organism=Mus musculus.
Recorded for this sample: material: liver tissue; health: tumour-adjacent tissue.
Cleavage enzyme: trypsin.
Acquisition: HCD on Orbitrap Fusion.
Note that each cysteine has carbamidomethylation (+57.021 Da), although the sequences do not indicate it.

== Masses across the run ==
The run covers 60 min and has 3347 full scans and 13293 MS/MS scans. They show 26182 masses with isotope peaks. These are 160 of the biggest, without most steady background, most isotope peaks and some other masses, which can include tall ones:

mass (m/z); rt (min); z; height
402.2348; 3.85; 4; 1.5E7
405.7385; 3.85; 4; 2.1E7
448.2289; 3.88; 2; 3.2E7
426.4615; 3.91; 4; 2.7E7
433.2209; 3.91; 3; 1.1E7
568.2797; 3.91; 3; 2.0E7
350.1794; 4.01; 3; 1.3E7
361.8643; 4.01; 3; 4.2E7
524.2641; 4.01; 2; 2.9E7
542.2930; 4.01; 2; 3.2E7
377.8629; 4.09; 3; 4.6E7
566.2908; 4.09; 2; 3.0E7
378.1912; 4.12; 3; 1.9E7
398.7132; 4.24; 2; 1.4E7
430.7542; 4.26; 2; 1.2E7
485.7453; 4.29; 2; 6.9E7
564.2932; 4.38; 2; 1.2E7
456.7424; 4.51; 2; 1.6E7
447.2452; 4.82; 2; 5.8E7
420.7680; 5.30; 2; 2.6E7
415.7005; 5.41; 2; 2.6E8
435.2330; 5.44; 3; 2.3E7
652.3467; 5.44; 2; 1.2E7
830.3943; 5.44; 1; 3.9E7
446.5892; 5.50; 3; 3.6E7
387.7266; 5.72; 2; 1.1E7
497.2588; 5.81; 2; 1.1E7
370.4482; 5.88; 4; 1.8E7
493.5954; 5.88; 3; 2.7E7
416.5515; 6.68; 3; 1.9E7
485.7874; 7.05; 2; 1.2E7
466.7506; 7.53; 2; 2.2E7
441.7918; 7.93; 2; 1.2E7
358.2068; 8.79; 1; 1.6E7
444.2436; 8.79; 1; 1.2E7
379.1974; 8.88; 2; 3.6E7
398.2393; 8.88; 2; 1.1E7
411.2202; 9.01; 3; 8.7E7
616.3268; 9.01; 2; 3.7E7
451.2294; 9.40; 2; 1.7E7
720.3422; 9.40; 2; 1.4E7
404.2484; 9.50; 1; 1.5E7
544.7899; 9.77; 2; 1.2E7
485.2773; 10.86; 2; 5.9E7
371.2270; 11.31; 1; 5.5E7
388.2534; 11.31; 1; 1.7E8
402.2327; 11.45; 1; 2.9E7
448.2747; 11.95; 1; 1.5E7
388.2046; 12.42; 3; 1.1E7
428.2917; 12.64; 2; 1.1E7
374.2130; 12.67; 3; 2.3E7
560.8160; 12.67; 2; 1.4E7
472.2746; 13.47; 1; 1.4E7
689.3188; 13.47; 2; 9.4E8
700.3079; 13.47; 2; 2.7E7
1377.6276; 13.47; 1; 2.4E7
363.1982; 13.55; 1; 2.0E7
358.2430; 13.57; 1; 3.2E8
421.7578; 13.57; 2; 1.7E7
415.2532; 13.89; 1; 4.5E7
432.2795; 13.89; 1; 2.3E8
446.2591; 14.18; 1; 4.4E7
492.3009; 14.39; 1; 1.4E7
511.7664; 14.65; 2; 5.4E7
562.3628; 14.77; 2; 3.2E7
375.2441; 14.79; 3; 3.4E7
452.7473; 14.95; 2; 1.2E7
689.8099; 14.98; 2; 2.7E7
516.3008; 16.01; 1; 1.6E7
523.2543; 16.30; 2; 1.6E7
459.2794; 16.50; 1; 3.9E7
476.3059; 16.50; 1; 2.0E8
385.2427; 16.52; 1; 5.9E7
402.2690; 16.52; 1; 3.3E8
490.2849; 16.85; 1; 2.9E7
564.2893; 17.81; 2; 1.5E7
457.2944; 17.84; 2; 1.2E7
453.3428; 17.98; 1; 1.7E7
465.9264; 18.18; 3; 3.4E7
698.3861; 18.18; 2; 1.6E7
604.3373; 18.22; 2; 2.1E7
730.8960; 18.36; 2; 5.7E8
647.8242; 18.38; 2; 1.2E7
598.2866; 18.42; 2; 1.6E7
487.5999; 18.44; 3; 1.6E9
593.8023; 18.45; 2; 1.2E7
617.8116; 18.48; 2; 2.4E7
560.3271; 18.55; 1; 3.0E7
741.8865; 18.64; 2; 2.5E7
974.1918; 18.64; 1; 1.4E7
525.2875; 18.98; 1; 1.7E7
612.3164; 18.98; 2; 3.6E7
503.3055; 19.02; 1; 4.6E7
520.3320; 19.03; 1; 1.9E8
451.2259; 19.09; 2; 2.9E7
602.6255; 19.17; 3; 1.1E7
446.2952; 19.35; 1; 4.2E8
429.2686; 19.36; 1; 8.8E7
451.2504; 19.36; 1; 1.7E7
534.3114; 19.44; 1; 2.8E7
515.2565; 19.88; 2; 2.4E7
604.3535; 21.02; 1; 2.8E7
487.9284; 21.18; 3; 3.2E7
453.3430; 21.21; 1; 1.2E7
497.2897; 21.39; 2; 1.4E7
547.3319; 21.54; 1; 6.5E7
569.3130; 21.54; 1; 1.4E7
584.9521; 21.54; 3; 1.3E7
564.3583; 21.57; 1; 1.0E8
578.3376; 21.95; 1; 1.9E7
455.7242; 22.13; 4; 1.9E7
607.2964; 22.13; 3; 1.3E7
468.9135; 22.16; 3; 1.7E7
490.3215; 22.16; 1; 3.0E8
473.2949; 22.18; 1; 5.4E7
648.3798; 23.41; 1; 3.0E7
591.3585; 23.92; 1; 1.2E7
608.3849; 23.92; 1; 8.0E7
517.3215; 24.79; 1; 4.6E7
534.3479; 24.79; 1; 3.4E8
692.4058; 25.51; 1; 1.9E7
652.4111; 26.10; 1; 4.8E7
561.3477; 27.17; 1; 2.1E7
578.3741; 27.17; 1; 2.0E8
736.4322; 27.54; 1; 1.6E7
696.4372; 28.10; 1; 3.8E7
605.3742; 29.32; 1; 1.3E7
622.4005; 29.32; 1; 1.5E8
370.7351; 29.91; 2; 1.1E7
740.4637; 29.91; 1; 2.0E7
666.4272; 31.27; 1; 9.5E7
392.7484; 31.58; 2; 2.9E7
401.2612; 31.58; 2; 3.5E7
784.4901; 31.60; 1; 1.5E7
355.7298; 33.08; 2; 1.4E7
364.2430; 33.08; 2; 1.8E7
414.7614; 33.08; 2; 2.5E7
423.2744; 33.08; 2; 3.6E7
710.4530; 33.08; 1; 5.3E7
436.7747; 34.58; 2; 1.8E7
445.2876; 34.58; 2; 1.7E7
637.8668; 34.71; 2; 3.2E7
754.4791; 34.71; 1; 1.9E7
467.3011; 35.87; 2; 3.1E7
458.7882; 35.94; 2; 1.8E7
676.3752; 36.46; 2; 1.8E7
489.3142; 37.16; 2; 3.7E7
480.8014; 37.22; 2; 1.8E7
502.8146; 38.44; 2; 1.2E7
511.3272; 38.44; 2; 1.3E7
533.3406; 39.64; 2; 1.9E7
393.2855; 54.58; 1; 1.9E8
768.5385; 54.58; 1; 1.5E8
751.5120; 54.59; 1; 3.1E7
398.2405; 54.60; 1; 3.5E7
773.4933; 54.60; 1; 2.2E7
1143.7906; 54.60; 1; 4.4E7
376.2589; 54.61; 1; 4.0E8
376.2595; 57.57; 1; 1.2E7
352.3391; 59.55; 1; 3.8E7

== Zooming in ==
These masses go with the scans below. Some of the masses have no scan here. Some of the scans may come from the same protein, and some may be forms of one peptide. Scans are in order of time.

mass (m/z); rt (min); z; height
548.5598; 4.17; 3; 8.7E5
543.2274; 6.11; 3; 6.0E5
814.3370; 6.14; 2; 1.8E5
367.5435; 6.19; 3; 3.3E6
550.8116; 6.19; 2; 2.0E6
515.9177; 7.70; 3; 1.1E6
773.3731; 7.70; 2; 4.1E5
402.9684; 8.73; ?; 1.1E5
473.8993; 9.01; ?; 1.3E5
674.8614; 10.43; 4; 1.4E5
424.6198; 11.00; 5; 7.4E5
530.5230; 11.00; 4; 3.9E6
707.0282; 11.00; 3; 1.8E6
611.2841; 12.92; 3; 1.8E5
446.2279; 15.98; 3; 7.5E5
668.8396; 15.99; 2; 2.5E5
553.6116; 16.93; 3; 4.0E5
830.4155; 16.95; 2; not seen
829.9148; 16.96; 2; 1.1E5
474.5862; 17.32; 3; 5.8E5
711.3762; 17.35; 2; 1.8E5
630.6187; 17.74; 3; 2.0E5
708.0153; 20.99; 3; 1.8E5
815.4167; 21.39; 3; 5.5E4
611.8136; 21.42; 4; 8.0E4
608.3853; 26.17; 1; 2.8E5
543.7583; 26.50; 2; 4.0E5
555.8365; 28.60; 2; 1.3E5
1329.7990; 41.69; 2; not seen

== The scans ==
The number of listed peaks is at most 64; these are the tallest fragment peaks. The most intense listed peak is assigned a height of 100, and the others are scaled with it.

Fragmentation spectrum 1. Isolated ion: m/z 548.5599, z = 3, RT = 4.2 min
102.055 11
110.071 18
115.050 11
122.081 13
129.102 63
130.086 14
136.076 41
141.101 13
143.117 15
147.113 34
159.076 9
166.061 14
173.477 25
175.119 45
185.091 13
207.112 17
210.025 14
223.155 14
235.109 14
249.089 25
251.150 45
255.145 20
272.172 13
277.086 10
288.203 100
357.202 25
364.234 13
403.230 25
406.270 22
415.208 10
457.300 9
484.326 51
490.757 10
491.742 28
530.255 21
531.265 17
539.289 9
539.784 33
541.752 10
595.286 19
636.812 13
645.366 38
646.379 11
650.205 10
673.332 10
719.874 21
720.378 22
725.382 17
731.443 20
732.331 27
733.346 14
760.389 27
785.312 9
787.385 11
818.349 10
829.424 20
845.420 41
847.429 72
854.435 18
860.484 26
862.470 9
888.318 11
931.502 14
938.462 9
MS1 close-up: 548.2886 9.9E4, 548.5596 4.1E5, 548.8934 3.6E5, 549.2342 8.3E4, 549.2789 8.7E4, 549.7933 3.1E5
Assigned peaks: y2 = 288.203, y6 = 847.429, y1 = 175.119, y4 = 645.366, y5 = 760.389, y3 = 403.230, a2 = 249.089, y6-H2O = 829.424, immonium E = 102.055, y6-H2O^2+ = 415.208, b6 = 650.205, b2 = 277.086
What it could be:
#1 M[+15.9949]ENGDSM[+15.9949]SDK[+114.0429]DLR: secure, 99%
Source protein: Cytochrome P450 4A10 (Cyp4a10, O88833)

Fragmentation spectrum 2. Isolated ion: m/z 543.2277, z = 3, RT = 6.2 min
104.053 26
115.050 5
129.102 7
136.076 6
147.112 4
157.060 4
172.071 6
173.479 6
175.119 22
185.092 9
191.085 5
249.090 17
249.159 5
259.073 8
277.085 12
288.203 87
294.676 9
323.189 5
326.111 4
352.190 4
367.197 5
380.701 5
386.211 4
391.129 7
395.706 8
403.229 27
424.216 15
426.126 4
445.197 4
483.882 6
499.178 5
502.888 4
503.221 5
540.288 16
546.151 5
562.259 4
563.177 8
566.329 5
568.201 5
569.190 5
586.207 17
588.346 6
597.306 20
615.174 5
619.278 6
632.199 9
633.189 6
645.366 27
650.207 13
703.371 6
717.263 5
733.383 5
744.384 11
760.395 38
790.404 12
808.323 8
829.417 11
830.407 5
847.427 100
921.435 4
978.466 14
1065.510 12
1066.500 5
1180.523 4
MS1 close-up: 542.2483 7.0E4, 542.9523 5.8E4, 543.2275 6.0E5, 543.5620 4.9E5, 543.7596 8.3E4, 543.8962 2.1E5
Against scan 1, the neutral mass is about 16.00 Da lighter. Recurring here: that scan's b2, b6, y1, y2, y3, y4, y5 and y6.
Assigned peaks: y6 = 847.427, y2 = 288.203, y5 = 760.395, y4 = 645.366, y3 = 403.229, immonium M = 104.053, y1 = 175.119, a2 = 249.090, b6-CH4SO = 586.207, y6^2+ = 424.216, y7 = 978.466, b6 = 650.207, b2 = 277.085, y6-H2O = 829.417, b6-H2O = 632.199, b5 = 563.177, b2-H2O = 259.073, b3 = 391.129, y10^2+ = 619.278, NG internal = 172.071, y6-NH3 = 830.407, b5-NH3 = 546.151, y5^2+ = 380.701, b5-CH4SO = 499.178, y4^2+ = 323.189, y9 = 1180.523
What it could be:
#1 M[+15.9949]ENGDSMSDK[+114.0429]DLR: secure, 99%
Source protein: Cytochrome P450 4A10 (Cyp4a10, O88833)

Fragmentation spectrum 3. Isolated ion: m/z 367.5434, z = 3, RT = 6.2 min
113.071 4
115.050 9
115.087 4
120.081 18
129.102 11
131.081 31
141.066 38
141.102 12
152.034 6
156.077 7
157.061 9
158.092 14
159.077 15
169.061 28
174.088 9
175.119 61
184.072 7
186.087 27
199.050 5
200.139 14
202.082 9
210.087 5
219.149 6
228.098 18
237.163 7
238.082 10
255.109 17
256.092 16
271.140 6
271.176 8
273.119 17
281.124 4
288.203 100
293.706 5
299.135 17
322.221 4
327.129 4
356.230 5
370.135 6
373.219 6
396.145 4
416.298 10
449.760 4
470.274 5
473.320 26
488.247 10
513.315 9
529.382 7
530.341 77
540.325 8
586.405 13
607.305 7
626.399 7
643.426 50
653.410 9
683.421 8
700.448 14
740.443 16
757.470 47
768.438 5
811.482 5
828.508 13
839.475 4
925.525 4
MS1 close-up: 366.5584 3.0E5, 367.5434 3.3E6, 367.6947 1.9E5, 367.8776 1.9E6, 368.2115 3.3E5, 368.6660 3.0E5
Assigned peaks: y2 = 288.203, y3 = 530.341, y1 = 175.119, y4 = 643.426, y5 = 757.470, SA-H2O internal = 141.066, SA-CO internal = 131.081, b2-NH3 = 169.061, b2 = 186.087, b3-H2O = 255.109, b3 = 273.119, y5-NH3 = 740.443, b3-NH3 = 256.092, SA internal = 159.077, a2 = 158.092, y6 = 828.508, NS internal = 202.082, y3-NH3 = 513.315, NS-CO internal = 174.088, y2-NH3 = 271.176, NS-H2O internal = 184.072, y4-NH3 = 626.399, LK[+114.0429] internal = 356.230, NLK[+114.0429] internal = 470.274, y6-NH3 = 811.482, y7-NH3^2+ = 449.760, b4-NH3 = 327.129
What it could be:
#1 ANSANLK[+114.0429]LR: secure, 99%
Source protein: Glucose-6-phosphate isomerase (Gpi, P06745)

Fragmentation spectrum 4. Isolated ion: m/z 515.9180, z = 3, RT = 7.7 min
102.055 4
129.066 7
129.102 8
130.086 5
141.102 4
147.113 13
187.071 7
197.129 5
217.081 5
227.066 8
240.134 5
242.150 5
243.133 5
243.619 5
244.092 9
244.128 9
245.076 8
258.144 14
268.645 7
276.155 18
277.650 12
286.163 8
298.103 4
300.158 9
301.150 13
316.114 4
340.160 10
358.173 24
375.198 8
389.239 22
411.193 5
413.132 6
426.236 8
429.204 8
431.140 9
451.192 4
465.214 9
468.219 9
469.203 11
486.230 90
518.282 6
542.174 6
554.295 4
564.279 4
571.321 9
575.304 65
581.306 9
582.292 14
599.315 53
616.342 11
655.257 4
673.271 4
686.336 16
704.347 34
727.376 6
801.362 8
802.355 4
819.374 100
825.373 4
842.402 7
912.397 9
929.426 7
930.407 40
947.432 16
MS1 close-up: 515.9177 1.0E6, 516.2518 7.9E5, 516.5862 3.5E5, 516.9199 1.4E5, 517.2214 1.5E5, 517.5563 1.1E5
Assigned peaks: y7 = 819.374, b3 = 486.230, y5 = 575.304, b4 = 599.315, y8-NH3 = 930.407, y6 = 704.347, b2 = 358.173, y3 = 389.239, y2 = 276.155, y6-H2O = 686.336, y8 = 947.432, y2-H2O = 258.144, b4-NH3 = 582.292, y1 = 147.113, b3-NH3 = 469.203, b2-H2O = 340.160, DQ internal = 244.092, b3-H2O = 468.219, DEGE internal = 431.140, y8-H2O^2+ = 465.214, b4-H2O = 581.306, b4^2+ = 300.158, a4 = 571.321, y7-H2O = 801.362, DE-H2O internal = 227.066, DE internal = 245.076, y1-H2O = 129.102, b6 = 842.402, EG internal = 187.071, y8-H2O = 929.426, y4 = 518.282, b5 = 727.376, EL internal = 243.133, DE-CO internal = 217.081, y1-NH3 = 130.086, b3^2+ = 243.619, QL internal = 242.150, immonium E = 102.055, EGE-H2O internal = 298.103, b6-NH3 = 825.373, EGE internal = 316.114
What it could be:
#1 K[+114.0429]DQLQDEGELEK: secure, 99%
Source protein: Cytochrome P450 4A10 (Cyp4a10, O88833)

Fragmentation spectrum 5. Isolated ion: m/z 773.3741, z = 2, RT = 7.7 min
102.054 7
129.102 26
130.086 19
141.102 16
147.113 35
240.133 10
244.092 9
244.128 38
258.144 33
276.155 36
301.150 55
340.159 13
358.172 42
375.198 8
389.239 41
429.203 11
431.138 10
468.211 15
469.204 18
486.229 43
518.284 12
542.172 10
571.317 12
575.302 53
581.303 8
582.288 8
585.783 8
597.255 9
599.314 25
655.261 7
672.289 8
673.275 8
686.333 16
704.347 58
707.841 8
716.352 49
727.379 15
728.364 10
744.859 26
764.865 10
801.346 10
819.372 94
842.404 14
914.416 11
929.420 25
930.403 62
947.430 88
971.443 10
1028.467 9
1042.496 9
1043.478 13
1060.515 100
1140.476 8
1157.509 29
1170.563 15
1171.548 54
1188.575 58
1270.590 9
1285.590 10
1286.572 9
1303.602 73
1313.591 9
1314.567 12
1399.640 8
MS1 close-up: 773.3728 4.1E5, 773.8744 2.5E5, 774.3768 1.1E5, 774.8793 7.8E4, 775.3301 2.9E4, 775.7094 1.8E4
The same neutral mass as scan 4, in a different charge state and at about the same time. The peaks in common include that scan's y1, y2, y3, y4, y5, y6, y7 and y8.
Assigned peaks: y9 = 1060.515, y7 = 819.372, y8 = 947.430, y11 = 1303.602, y8-NH3 = 930.403, y10 = 1188.575, y6 = 704.347, y10-NH3 = 1171.548, y5 = 575.302, b3 = 486.229, b2 = 358.172, y3 = 389.239, y2 = 276.155, y1 = 147.113, y2-H2O = 258.144, b9 = 1157.509, y1-H2O = 129.102, y8-H2O = 929.420, b4 = 599.314, y1-NH3 = 130.086, b3-NH3 = 469.204, y6-H2O = 686.333, b5 = 727.379, y10-H2O = 1170.563, b6 = 842.404, b2-H2O = 340.159, a4 = 571.317, y4 = 518.284, DEGE internal = 431.138, p-NH3^2+ = 764.865, b7 = 971.443, y11-H2O = 1285.590, b8 = 1028.467, y11-NH3 = 1286.572, b10 = 1270.590, y9-H2O = 1042.496, DQ internal = 244.092, b9-NH3 = 1140.476, y10-H2O^2+ = 585.783, b4-H2O = 581.303, b11 = 1399.640, b4-NH3 = 582.288, immonium E = 102.054
What it could be:
#1 K[+114.0429]DQLQDEGELEK: secure, 99%
Source protein: Cytochrome P450 4A10 (Cyp4a10, O88833)

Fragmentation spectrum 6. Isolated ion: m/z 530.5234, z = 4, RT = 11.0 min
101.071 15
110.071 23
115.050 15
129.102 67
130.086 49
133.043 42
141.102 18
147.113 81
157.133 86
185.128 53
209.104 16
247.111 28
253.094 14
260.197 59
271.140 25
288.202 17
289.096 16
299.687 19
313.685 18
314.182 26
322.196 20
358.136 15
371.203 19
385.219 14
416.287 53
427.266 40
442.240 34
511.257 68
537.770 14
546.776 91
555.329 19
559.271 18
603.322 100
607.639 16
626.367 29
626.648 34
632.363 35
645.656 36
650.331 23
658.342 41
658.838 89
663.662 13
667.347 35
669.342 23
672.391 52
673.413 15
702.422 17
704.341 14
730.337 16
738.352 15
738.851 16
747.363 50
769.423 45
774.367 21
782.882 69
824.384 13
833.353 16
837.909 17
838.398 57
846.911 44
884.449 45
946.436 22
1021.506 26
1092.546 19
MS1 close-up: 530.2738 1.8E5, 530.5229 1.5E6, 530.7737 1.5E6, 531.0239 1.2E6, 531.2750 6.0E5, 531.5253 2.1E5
Assigned peaks: y11^2+ = 603.322, y10^2+ = 546.776, y12-NH3^2+ = 658.838, a2 = 157.133, y1 = 147.113, y14^2+ = 782.882, y9^2+ = 511.257, y1-H2O = 129.102, y2 = 260.197, y15-NH3^2+ = 838.398, b2 = 185.128, y4 = 416.287, y13^2+ = 747.363, y1-NH3 = 130.086, y7 = 769.423, y8 = 884.449, y15^2+ = 846.911, immonium C(cam) = 133.043, y12-H2O^2+ = 658.342, b3 = 427.266, y16^3+ = 645.656, y6 = 632.363, y12^2+ = 667.347, AK[+114.0429]Q internal = 442.240, b5 = 626.367, AK[+114.0429] internal = 314.182, y9 = 1021.506, immonium H = 110.071, y14-NH3^2+ = 774.367, K[+114.0429]Q internal = 371.203, b4 = 555.329, y10 = 1092.546, b5^2+ = 313.685, y15-H2O^2+ = 837.909, CQ internal = 289.096, AH internal = 209.104, y13-NH3^2+ = 738.851, immonium Q = 101.071, y13-H2O^2+ = 738.352, y10-H2O^2+ = 537.770, HD internal = 253.094
What it could be:
#1 LAK[+114.0429]QACQLAHDHTDGVIK: secure, 99%
Source protein: Cytochrome P450 4A10 (Cyp4a10, O88833)

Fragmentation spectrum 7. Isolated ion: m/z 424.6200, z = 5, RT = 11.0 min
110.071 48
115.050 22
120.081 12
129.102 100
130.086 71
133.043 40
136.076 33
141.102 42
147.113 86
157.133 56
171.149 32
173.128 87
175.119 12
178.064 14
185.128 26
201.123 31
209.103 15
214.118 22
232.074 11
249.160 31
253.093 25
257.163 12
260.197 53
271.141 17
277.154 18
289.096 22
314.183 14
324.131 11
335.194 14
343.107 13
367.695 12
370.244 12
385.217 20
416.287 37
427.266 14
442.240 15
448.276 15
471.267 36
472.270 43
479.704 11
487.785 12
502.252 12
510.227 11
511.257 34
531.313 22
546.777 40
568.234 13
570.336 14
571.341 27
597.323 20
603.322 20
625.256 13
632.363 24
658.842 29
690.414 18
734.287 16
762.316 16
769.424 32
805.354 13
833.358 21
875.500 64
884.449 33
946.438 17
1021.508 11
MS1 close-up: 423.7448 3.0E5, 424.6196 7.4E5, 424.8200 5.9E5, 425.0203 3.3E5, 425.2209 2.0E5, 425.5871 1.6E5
The same neutral mass as scan 6, in a different charge state and at about the same time. Recurring here: scan 6's y4, y6, y7, y8, y9, y9^2+, y10^2+ and y11^2+.
Assigned peaks: y1-H2O = 129.102, y1 = 147.113, y1-NH3 = 130.086, a2 = 157.133, y2 = 260.197, immonium H = 110.071, y10^2+ = 546.777, immonium C(cam) = 133.043, y4 = 416.287, y9^2+ = 511.257, y8 = 884.449, y7 = 769.424, b2 = 185.128, y6 = 632.363, y5 = 531.313, y11^2+ = 603.322, y7^2+ = 385.217, AK[+114.0429]Q internal = 442.240, b3 = 427.266, y9-H2O^2+ = 502.252, AHD internal = 324.131, y9 = 1021.508
What it could be:
#1 LAK[+114.0429]QACQLAHDHTDGVIK: secure, 99%
Source protein: Cytochrome P450 4A10 (Cyp4a10, O88833)

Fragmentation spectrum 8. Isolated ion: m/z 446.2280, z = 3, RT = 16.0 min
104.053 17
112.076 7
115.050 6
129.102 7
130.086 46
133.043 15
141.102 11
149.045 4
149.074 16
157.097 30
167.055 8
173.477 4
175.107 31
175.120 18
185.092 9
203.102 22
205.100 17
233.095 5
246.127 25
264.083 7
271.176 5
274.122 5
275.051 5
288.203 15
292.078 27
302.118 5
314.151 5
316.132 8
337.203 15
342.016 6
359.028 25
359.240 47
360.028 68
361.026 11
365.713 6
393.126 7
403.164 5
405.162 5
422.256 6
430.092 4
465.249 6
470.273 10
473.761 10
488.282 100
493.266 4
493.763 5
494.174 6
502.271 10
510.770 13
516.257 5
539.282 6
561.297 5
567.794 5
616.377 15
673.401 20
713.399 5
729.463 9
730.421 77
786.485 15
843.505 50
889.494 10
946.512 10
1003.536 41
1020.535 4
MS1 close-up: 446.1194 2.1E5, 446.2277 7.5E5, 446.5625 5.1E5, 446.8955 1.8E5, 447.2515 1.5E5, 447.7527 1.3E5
Assigned peaks: y4 = 488.282, y5 = 730.421, y6 = 843.505, y3 = 359.240, y7 = 1003.536, a2 = 175.107, MC internal = 292.078, CI-CO internal = 246.127, b2 = 203.102, y1 = 175.120, immonium M = 104.053, TM-CO internal = 205.100, y2 = 288.203, immonium C(cam) = 133.043, y4-H2O = 470.273, y7^2+ = 502.271, b2-H2O = 185.092, b3-H2O = 316.132, MC-CO internal = 264.083, TMC internal = 393.126, y6^2+ = 422.256, y5^2+ = 365.713, b4 = 494.174, y2-NH3 = 271.176, y7-NH3^2+ = 493.763, TM internal = 233.095, CIK[+114.0429] internal = 516.257, y8^2+ = 567.794, CI internal = 274.122, MCI internal = 405.162, y5-NH3 = 713.399, y7-H2O^2+ = 493.266
What it could be:
#1 TTMCIK[+114.0429]EALR: secure, 99%
Source protein: Cytochrome P450 4A10 (Cyp4a10, O88833) (or a close relative)

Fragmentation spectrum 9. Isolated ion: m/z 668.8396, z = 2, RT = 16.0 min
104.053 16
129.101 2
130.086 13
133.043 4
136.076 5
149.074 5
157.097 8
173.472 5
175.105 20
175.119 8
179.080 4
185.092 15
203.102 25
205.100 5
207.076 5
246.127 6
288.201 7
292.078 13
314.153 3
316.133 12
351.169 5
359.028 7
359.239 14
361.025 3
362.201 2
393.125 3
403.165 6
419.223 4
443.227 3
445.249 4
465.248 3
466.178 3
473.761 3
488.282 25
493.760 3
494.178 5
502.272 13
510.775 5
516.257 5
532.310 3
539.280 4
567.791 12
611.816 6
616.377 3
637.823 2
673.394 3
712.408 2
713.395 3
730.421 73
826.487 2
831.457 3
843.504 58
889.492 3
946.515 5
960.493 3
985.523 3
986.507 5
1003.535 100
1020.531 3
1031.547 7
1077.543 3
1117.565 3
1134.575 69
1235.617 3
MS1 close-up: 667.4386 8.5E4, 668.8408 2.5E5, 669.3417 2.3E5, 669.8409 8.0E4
The same neutral mass as scan 8, in a different charge state and at about the same time. Recurring here: scan 8's y2, y3, y4, y5, y6, y7, y7^2+ and y8^2+.
Assigned peaks: y7 = 1003.535, y5 = 730.421, y8 = 1134.575, y6 = 843.504, y4 = 488.282, b2 = 203.102, a2 = 175.105, immonium M = 104.053, b2-H2O = 185.092, y3 = 359.239, MC internal = 292.078, y7^2+ = 502.272, y8^2+ = 567.791, b3-H2O = 316.133, y1 = 175.119, y2 = 288.201, b4 = 494.178, CIK[+114.0429] internal = 516.257, y7-NH3 = 986.507, immonium C(cam) = 133.043, y7-NH3^2+ = 493.760, y7-H2O = 985.523, y9 = 1235.617, y5-NH3 = 713.395, K[+114.0429]EA internal = 443.227, TMC internal = 393.125, a4 = 466.178, y5-H2O = 712.408
What it could be:
#1 TTMCIK[+114.0429]EALR: secure, 99%
Source protein: Cytochrome P450 4A10 (Cyp4a10, O88833) (or a close relative)

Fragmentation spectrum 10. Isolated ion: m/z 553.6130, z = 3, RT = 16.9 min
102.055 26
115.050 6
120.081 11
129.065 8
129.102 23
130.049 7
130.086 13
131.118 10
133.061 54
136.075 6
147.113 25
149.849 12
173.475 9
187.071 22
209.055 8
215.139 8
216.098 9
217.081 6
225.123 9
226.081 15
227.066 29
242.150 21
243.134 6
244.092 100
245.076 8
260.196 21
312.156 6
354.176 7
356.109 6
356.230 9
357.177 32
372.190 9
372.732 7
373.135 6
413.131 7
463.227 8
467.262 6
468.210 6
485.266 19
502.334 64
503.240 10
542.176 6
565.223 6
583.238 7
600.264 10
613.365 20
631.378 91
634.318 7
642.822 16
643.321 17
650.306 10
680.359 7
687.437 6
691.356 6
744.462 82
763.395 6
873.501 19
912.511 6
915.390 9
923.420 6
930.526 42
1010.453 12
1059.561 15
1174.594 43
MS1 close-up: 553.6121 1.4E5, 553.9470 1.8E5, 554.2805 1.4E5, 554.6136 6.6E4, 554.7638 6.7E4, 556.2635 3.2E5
Assigned peaks: b2 = 244.092, y4 = 631.378, y5 = 744.462, y3 = 502.334, y9 = 1174.594, y7 = 930.526, b3 = 357.177, b2-NH3 = 227.066, immonium E = 102.055, y1 = 147.113, y1-H2O = 129.102, EG internal = 187.071, QL internal = 242.150, y2 = 260.196, y4-H2O = 613.365, y6 = 873.501, y10-NH3^2+ = 643.321, y10-H2O^2+ = 642.822, y8 = 1059.561, b2-H2O = 226.081, y1-NH3 = 130.086, b5 = 600.264, EK[+114.0429] internal = 372.190, K[+114.0429]I internal = 356.230, EL-H2O internal = 225.123, a2 = 216.098, DE internal = 245.076, EL-CO internal = 215.139, b5-NH3 = 583.238, EK[+114.0429]-H2O internal = 354.176, y5^2+ = 372.732, EL internal = 243.134, y7-H2O = 912.511, b4-NH3 = 468.210, y12-H2O^2+ = 763.395, DE-CO internal = 217.081, QDE internal = 373.135
What it could be:
#1 DQLQDEGELEK[+114.0429]IK: probable, 95%
Source protein: Cytochrome P450 4A10 (Cyp4a10, O88833)

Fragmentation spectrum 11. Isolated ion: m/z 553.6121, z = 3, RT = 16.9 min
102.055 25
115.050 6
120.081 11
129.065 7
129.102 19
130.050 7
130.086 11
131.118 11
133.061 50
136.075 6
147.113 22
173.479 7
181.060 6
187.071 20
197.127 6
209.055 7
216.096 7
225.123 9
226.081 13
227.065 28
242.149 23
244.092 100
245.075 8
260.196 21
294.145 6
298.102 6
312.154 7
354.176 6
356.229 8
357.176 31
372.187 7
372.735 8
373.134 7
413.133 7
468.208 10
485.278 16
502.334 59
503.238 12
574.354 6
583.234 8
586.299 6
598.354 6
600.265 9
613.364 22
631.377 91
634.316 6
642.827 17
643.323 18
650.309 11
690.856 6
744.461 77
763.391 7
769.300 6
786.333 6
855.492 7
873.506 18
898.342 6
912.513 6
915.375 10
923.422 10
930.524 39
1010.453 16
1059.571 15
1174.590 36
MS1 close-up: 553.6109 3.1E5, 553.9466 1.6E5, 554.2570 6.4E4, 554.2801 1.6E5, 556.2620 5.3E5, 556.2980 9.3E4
Same precursor as scan 10 and at about the same time. The peaks in common include that scan's y3, y4, y5, y5^2+, y6, y7, y8 and y9.
Assigned peaks: b2 = 244.092, y4 = 631.377, y5 = 744.461, y3 = 502.334, y7 = 930.524, y9 = 1174.590, b3 = 357.176, b2-NH3 = 227.065, immonium E = 102.055, QL internal = 242.149, y4-H2O = 613.364, y1 = 147.113, y2 = 260.196, EG internal = 187.071, y1-H2O = 129.102, y6 = 873.506, y10-NH3^2+ = 643.323, y10-H2O^2+ = 642.827, b9-H2O = 1010.453, y8 = 1059.571, b2-H2O = 226.081, y1-NH3 = 130.086, b8 = 915.375, b4-NH3 = 468.208, b5 = 600.265, y5^2+ = 372.735, K[+114.0429]I internal = 356.229, b5-NH3 = 583.234, DE internal = 245.075, EK[+114.0429] internal = 372.187, y12-H2O^2+ = 763.391, QDE internal = 373.134, a2 = 216.096, y6-H2O = 855.492, b7-NH3 = 769.300, y7-H2O = 912.513, b7 = 786.333, EK[+114.0429]-H2O internal = 354.176, b8-NH3 = 898.342, LEK[+114.0429]I internal = 598.354
What it could be:
#1 DQLQDEGELEK[+114.0429]IK: probable, 95%
Source protein: Cytochrome P450 4A10 (Cyp4a10, O88833)

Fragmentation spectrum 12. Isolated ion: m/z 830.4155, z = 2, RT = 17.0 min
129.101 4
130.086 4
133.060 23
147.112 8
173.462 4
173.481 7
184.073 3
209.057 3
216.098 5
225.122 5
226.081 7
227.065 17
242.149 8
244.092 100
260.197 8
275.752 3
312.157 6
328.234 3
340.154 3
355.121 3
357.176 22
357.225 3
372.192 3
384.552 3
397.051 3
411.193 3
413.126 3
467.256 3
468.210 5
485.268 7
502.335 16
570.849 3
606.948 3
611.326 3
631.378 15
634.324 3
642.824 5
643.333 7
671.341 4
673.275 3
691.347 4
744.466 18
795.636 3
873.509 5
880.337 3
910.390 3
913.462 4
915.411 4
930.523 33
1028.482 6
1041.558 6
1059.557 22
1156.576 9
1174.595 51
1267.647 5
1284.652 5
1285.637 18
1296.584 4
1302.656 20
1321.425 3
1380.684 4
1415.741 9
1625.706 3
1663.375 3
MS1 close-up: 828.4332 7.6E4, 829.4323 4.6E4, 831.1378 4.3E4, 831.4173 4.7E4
Assigned peaks: b2 = 244.092, y9 = 1174.595, y7 = 930.523, b3 = 357.176, y8 = 1059.557, y10 = 1302.656, y5 = 744.466, y10-NH3 = 1285.637, b2-NH3 = 227.065, y3 = 502.335, y4 = 631.378, y9-H2O = 1156.576, y11 = 1415.741, y2 = 260.197, y1 = 147.112, QL internal = 242.149, b2-H2O = 226.081, y8-H2O = 1041.558, y6 = 873.509, y10-H2O = 1284.652, y10-H2O^2+ = 642.824, a2 = 216.098, b4-NH3 = 468.210, y1-NH3 = 130.086, y1-H2O = 129.101, b3-NH3 = 340.154
What it could be:
#1 DQLQDEGELEK[+114.0429]IK with an M+1 precursor: secure, 99%
Source protein: Cytochrome P450 4A10 (Cyp4a10, O88833)

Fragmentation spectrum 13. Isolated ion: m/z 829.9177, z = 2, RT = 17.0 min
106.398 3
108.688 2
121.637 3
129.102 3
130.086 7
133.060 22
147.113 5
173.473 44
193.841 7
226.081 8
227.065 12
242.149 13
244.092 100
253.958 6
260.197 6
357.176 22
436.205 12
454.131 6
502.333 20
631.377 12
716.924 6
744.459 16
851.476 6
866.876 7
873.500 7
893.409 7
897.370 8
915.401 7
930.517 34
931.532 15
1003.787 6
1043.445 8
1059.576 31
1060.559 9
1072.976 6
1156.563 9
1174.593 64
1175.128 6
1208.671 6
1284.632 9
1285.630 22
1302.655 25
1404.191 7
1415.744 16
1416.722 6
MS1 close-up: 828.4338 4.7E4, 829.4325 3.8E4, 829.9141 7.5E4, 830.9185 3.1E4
The same neutral mass as scan 10, in a different charge state and at about the same time. Shared peaks include scan 10's y2, y3, y4, y5, y6, y7, y8 and y9.
Assigned peaks: b2 = 244.092, y9 = 1174.593, y7 = 930.517, y8 = 1059.576, y10 = 1302.655, y10-NH3 = 1285.630, b3 = 357.176, y3 = 502.333, y11 = 1415.744, y5 = 744.459, QL internal = 242.149, b2-NH3 = 227.065, y4 = 631.377, y10-H2O = 1284.632, b2-H2O = 226.081, y1-NH3 = 130.086, y6 = 873.500, y2 = 260.197, y1 = 147.113, y1-H2O = 129.102
What it could be:
#1 DQLQDEGELEK[+114.0429]IK: secure, 99%
Source protein: Cytochrome P450 4A10 (Cyp4a10, O88833)

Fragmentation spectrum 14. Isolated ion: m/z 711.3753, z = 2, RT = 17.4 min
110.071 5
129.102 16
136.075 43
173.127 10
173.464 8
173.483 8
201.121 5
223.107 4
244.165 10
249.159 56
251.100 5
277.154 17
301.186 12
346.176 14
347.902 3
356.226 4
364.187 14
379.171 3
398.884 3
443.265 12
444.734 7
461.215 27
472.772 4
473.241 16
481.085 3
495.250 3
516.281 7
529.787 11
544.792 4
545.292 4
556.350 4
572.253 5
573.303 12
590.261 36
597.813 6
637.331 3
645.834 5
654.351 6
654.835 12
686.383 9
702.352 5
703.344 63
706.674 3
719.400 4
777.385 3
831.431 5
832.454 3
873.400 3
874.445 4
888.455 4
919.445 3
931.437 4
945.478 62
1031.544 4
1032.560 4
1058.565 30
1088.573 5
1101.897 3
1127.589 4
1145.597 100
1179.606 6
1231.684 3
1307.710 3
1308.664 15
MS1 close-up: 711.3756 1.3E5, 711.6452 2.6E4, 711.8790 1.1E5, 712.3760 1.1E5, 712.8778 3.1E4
Assigned peaks: y9 = 1145.597, y6 = 703.344, y7 = 945.478, a2 = 249.159, immonium Y = 136.075, y5 = 590.261, y8 = 1058.565, y4 = 461.215, b2 = 277.154, y7^2+ = 473.241, y1-H2O = 129.102, y10 = 1308.664, b3-H2O = 346.176, b3 = 364.187, y10^2+ = 654.835, y9^2+ = 573.303, y3 = 301.186, y8^2+ = 529.787, SL-CO internal = 173.127, y2 = 244.165, y10-H2O^2+ = 645.834, YS internal = 251.100, y5-H2O = 572.253, SL internal = 201.121, y9-H2O = 1127.589, YS-CO internal = 223.107, b5 = 719.400
What it could be:
#1 IYSLK[+114.0429]IECGPK: secure, 99%
Source protein: Ubiquitin-conjugating enzyme E2 variant 1 (Ube2v1, Q9CZY3)

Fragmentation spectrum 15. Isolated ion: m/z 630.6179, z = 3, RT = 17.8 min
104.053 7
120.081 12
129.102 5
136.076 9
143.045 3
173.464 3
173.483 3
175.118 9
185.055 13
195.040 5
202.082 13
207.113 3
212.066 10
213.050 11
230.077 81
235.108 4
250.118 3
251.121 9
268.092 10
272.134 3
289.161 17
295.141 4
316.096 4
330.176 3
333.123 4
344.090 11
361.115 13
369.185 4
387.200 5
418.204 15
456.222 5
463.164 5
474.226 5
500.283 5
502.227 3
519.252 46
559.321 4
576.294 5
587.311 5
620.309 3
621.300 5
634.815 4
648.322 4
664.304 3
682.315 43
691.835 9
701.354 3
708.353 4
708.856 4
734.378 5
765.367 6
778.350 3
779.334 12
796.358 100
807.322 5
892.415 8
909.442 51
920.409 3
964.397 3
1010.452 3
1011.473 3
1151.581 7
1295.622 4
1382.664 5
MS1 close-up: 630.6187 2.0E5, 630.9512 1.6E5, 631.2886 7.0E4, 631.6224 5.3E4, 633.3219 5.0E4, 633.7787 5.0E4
Assigned peaks: y6 = 796.358, b2 = 230.077, y7 = 909.442, y4 = 519.252, y5 = 682.315, y2 = 289.161, y3 = 418.204, b3 = 361.115, a2 = 202.082, y6-NH3 = 779.334, immonium F = 120.081, b3-NH3 = 344.090, b2-NH3 = 213.050, b2-H2O = 212.066, y4-H2O^2+ = 251.121, immonium Y = 136.076, y11^2+ = 691.835, y1 = 175.118, y7-NH3 = 892.415, immonium M = 104.053, y8 = 1151.581, y12^2+ = 765.367, y11 = 1382.664, SGSK[+114.0429] internal = 474.226, y8^2+ = 576.294, GSK[+114.0429] internal = 387.200, GSK[+114.0429]I internal = 500.283, GSK[+114.0429]-H2O internal = 369.185, a3 = 333.123, FS internal = 235.108, y10^2+ = 648.322, y10 = 1295.622, y2-NH3 = 272.134, y4-NH3 = 502.227, y5-H2O = 664.304, y6-H2O = 778.350, SK[+114.0429] internal = 330.176, FS-CO internal = 207.113
What it could be:
#1 DNMFSGSK[+114.0429]INYTENR: secure, 99%
Source protein: Glucose-6-phosphate isomerase (Gpi, P06745)

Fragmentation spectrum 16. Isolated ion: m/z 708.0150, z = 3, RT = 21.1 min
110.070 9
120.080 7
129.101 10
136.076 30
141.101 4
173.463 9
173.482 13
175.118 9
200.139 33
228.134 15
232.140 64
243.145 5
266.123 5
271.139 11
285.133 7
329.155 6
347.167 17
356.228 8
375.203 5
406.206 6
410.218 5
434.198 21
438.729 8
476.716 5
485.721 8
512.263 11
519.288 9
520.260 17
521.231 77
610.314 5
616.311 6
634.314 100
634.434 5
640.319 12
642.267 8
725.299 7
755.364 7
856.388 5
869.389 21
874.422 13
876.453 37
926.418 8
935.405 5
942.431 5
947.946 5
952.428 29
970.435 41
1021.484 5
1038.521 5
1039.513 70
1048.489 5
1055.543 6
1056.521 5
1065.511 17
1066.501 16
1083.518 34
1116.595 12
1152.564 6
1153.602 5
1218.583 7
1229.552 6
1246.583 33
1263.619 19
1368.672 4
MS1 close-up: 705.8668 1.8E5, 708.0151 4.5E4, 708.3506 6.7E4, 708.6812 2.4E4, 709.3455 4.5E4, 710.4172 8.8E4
Assigned peaks: y6 = 634.314, y5 = 521.231, y8 = 1039.513, y2 = 232.140, b8 = 970.435, y7 = 876.453, b9 = 1083.518, a2 = 200.139, b10 = 1246.583, immonium Y = 136.076, b8-H2O = 952.428, y4 = 434.198, b7 = 869.389, b9-H2O = 1065.511, y3 = 347.167, y8^2+ = 520.260, b9-NH3 = 1066.501, b2 = 228.134, y14^2+ = 874.422, b5 = 640.319, b4 = 512.263, IYK[+114.0429] internal = 519.288, immonium H = 110.070, y1 = 175.118, b8^2+ = 485.721, K[+114.0429]L internal = 356.228, y7^2+ = 438.729, FH internal = 285.133, immonium F = 120.080, a10 = 1218.583, YK[+114.0429] internal = 406.206, y3-H2O = 329.155, b10-NH3 = 1229.552, y15^2+ = 947.946, b3 = 375.203, b8-H2O^2+ = 476.716, HQ internal = 266.123, y11 = 1368.672
What it could be:
#1 NIFHQNDTIYK[+114.0429]LSSN[+0.9840]GR: probable, 90%
Source protein: Cytochrome P450 4A10 (Cyp4a10, O88833)

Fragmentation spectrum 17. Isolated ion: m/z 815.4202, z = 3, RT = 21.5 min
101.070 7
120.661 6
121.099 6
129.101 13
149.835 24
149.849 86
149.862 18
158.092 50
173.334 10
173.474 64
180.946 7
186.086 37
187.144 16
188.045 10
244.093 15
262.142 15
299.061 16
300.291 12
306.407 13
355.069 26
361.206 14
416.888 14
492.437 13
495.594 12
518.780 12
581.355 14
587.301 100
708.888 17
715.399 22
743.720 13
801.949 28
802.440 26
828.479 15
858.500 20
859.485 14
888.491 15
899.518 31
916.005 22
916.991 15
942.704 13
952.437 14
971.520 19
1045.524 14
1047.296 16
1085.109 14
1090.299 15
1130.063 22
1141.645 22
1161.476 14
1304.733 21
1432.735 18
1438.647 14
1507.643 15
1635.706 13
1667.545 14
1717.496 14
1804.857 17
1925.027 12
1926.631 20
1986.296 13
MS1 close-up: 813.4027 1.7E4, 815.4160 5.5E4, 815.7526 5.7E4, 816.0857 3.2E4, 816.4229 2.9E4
Assigned peaks: y5 = 587.301, a2 = 158.092, b2 = 186.086, y8 = 899.518, y13^2+ = 801.949, y19^2+ = 1130.063, y15^2+ = 916.005, y9 = 1141.645, y6 = 715.399, y10 = 1304.733, y14^2+ = 858.500, y16-NH3^2+ = 971.520, y7 = 828.479, y2 = 262.142, y3 = 361.206, y1-H2O = 129.101, immonium Q = 101.070
What it could be:
#1 NAGNEQDLGIQYK[+114.0429]ALKPEVDK: secure, 99%
Source protein: Catenin alpha-1 (Ctnna1, P26231)

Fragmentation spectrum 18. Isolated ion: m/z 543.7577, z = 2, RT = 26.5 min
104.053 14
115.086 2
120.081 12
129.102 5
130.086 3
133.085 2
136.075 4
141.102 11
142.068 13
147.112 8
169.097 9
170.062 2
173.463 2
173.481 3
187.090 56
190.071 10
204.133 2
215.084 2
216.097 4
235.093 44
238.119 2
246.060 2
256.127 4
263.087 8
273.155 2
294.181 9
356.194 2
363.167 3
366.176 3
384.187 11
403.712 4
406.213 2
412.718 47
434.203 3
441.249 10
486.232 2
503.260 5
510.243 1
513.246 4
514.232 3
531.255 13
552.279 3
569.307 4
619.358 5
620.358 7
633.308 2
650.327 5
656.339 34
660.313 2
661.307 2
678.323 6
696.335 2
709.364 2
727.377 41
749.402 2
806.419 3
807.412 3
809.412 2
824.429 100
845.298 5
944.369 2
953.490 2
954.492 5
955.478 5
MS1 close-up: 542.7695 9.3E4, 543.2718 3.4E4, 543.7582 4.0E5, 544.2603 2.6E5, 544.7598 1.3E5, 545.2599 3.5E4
Assigned peaks: y7 = 824.429, y7^2+ = 412.718, a2 = 235.093, y6 = 727.377, y5 = 656.339, immonium M = 104.053, PASQF internal = 531.255, immonium F = 120.081, PASQ internal = 384.187, PA-CO internal = 141.102, y3 = 441.249, PA internal = 169.097, y2 = 294.181, y1 = 147.112, b2 = 263.087, PASQFF internal = 678.323, y1-H2O = 129.102, SQ internal = 216.097, PAS internal = 256.127, y4 = 569.307, y7-H2O^2+ = 403.712, SQF internal = 363.167, y7-H2O = 806.419, y4-NH3 = 552.279, y1-NH3 = 130.086, ASQF internal = 434.203, y6-H2O = 709.364, PAS-H2O internal = 238.119
What it could be:
#1 MMPASQFFK: secure, 99%
Source protein: Cytosolic 10-formyltetrahydrofolate dehydrogenase (Aldh1l1, Q8R0Y6)

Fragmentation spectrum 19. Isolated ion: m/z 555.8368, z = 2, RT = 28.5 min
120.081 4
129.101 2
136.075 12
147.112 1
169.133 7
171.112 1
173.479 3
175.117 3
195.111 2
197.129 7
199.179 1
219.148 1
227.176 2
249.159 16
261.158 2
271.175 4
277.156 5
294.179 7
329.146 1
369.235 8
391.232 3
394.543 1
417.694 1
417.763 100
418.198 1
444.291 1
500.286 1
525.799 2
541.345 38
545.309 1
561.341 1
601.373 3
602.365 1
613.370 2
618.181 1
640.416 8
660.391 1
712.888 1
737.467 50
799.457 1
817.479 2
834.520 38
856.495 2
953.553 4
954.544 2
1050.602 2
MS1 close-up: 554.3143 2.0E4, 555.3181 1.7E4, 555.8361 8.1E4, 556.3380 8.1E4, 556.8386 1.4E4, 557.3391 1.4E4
Assigned peaks: y8^2+ = 417.763, y7 = 737.467, y8 = 834.520, y5 = 541.345, a2 = 249.159, immonium Y = 136.075, y6 = 640.416, y7^2+ = 369.235, PV internal = 197.129, PPV internal = 294.179, PV-CO internal = 169.133, b2 = 277.156, y5^2+ = 271.175, y1 = 175.117, PPVP internal = 391.232, PP internal = 195.111, y8-NH3 = 817.479, GI internal = 171.112, PPVPGI internal = 561.341, y4 = 444.291
What it could be:
#1 LYPPVPGIVR: secure, 99%
Source protein: Cytochrome P450 4A10 (Cyp4a10, O88833)

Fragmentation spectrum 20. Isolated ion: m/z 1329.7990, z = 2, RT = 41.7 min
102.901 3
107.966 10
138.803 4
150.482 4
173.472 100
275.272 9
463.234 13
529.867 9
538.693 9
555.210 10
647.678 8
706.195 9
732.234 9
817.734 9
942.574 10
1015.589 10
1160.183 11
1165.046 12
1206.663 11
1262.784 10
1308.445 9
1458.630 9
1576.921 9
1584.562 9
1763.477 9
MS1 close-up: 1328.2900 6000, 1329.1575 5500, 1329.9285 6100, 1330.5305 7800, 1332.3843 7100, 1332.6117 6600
Assigned peaks: no ion series assigned
What it could be: unidentified

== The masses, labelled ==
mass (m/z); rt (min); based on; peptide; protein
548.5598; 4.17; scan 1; M[+15.9949]ENGDSM[+15.9949]SDK[+114.0429]DLR; Cyp4a10
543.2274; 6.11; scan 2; M[+15.9949]ENGDSMSDK[+114.0429]DLR; Cyp4a10
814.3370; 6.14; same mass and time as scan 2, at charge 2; M[+15.9949]ENGDSMSDK[+114.0429]DLR; Cyp4a10
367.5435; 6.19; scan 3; ANSANLK[+114.0429]LR; Gpi
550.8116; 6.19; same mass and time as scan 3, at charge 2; ANSANLK[+114.0429]LR; Gpi
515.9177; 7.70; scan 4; K[+114.0429]DQLQDEGELEK; Cyp4a10
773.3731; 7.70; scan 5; K[+114.0429]DQLQDEGELEK; Cyp4a10
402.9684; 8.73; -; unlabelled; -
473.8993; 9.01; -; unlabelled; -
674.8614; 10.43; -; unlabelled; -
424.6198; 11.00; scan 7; LAK[+114.0429]QACQLAHDHTDGVIK; Cyp4a10
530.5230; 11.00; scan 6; LAK[+114.0429]QACQLAHDHTDGVIK; Cyp4a10
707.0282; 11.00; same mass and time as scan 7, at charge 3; LAK[+114.0429]QACQLAHDHTDGVIK; Cyp4a10
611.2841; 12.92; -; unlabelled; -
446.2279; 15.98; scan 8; TTMCIK[+114.0429]EALR; Cyp4a10 (or a close relative)
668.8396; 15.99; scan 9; TTMCIK[+114.0429]EALR; Cyp4a10 (or a close relative)
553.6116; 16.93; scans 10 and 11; DQLQDEGELEK[+114.0429]IK; Cyp4a10
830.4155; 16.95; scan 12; DQLQDEGELEK[+114.0429]IK with an M+1 precursor; Cyp4a10
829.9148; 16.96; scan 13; DQLQDEGELEK[+114.0429]IK; Cyp4a10
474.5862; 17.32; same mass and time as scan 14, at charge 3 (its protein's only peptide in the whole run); IYSLK[+114.0429]IECGPK; Ube2v1 (rests on one peptide)
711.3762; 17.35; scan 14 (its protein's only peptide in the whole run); IYSLK[+114.0429]IECGPK; Ube2v1 (rests on one peptide)
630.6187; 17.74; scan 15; DNMFSGSK[+114.0429]INYTENR; Gpi
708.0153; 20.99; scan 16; NIFHQNDTIYK[+114.0429]LSSN[+0.9840]GR; Cyp4a10
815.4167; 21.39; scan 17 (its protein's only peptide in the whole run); NAGNEQDLGIQYK[+114.0429]ALKPEVDK; Ctnna1 (rests on one peptide)
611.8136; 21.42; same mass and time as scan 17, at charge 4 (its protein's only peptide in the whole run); NAGNEQDLGIQYK[+114.0429]ALKPEVDK; Ctnna1 (rests on one peptide)
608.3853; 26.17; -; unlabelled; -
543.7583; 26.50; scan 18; MMPASQFFK; Aldh1l1
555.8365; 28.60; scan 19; LYPPVPGIVR; Cyp4a10
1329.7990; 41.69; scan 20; unlabelled; -

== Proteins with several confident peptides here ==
- Scans 1, 2, 4, 5, 6, 7, 8, 9, 10, 11, 12, 13, 16 and 19: 7 peptides of Cytochrome P450 4A10 (Cyp4a10, O88833). These scans cover residues 233-267, 270-283, 299-311 and 371-390 of its 509 residues. 1 of the peptides could also come from a close relative.
- Scans 3 and 15: 2 peptides of Glucose-6-phosphate isomerase (Gpi, P06745). These scans cover residues 19-27 and 82-96 of its 558 residues.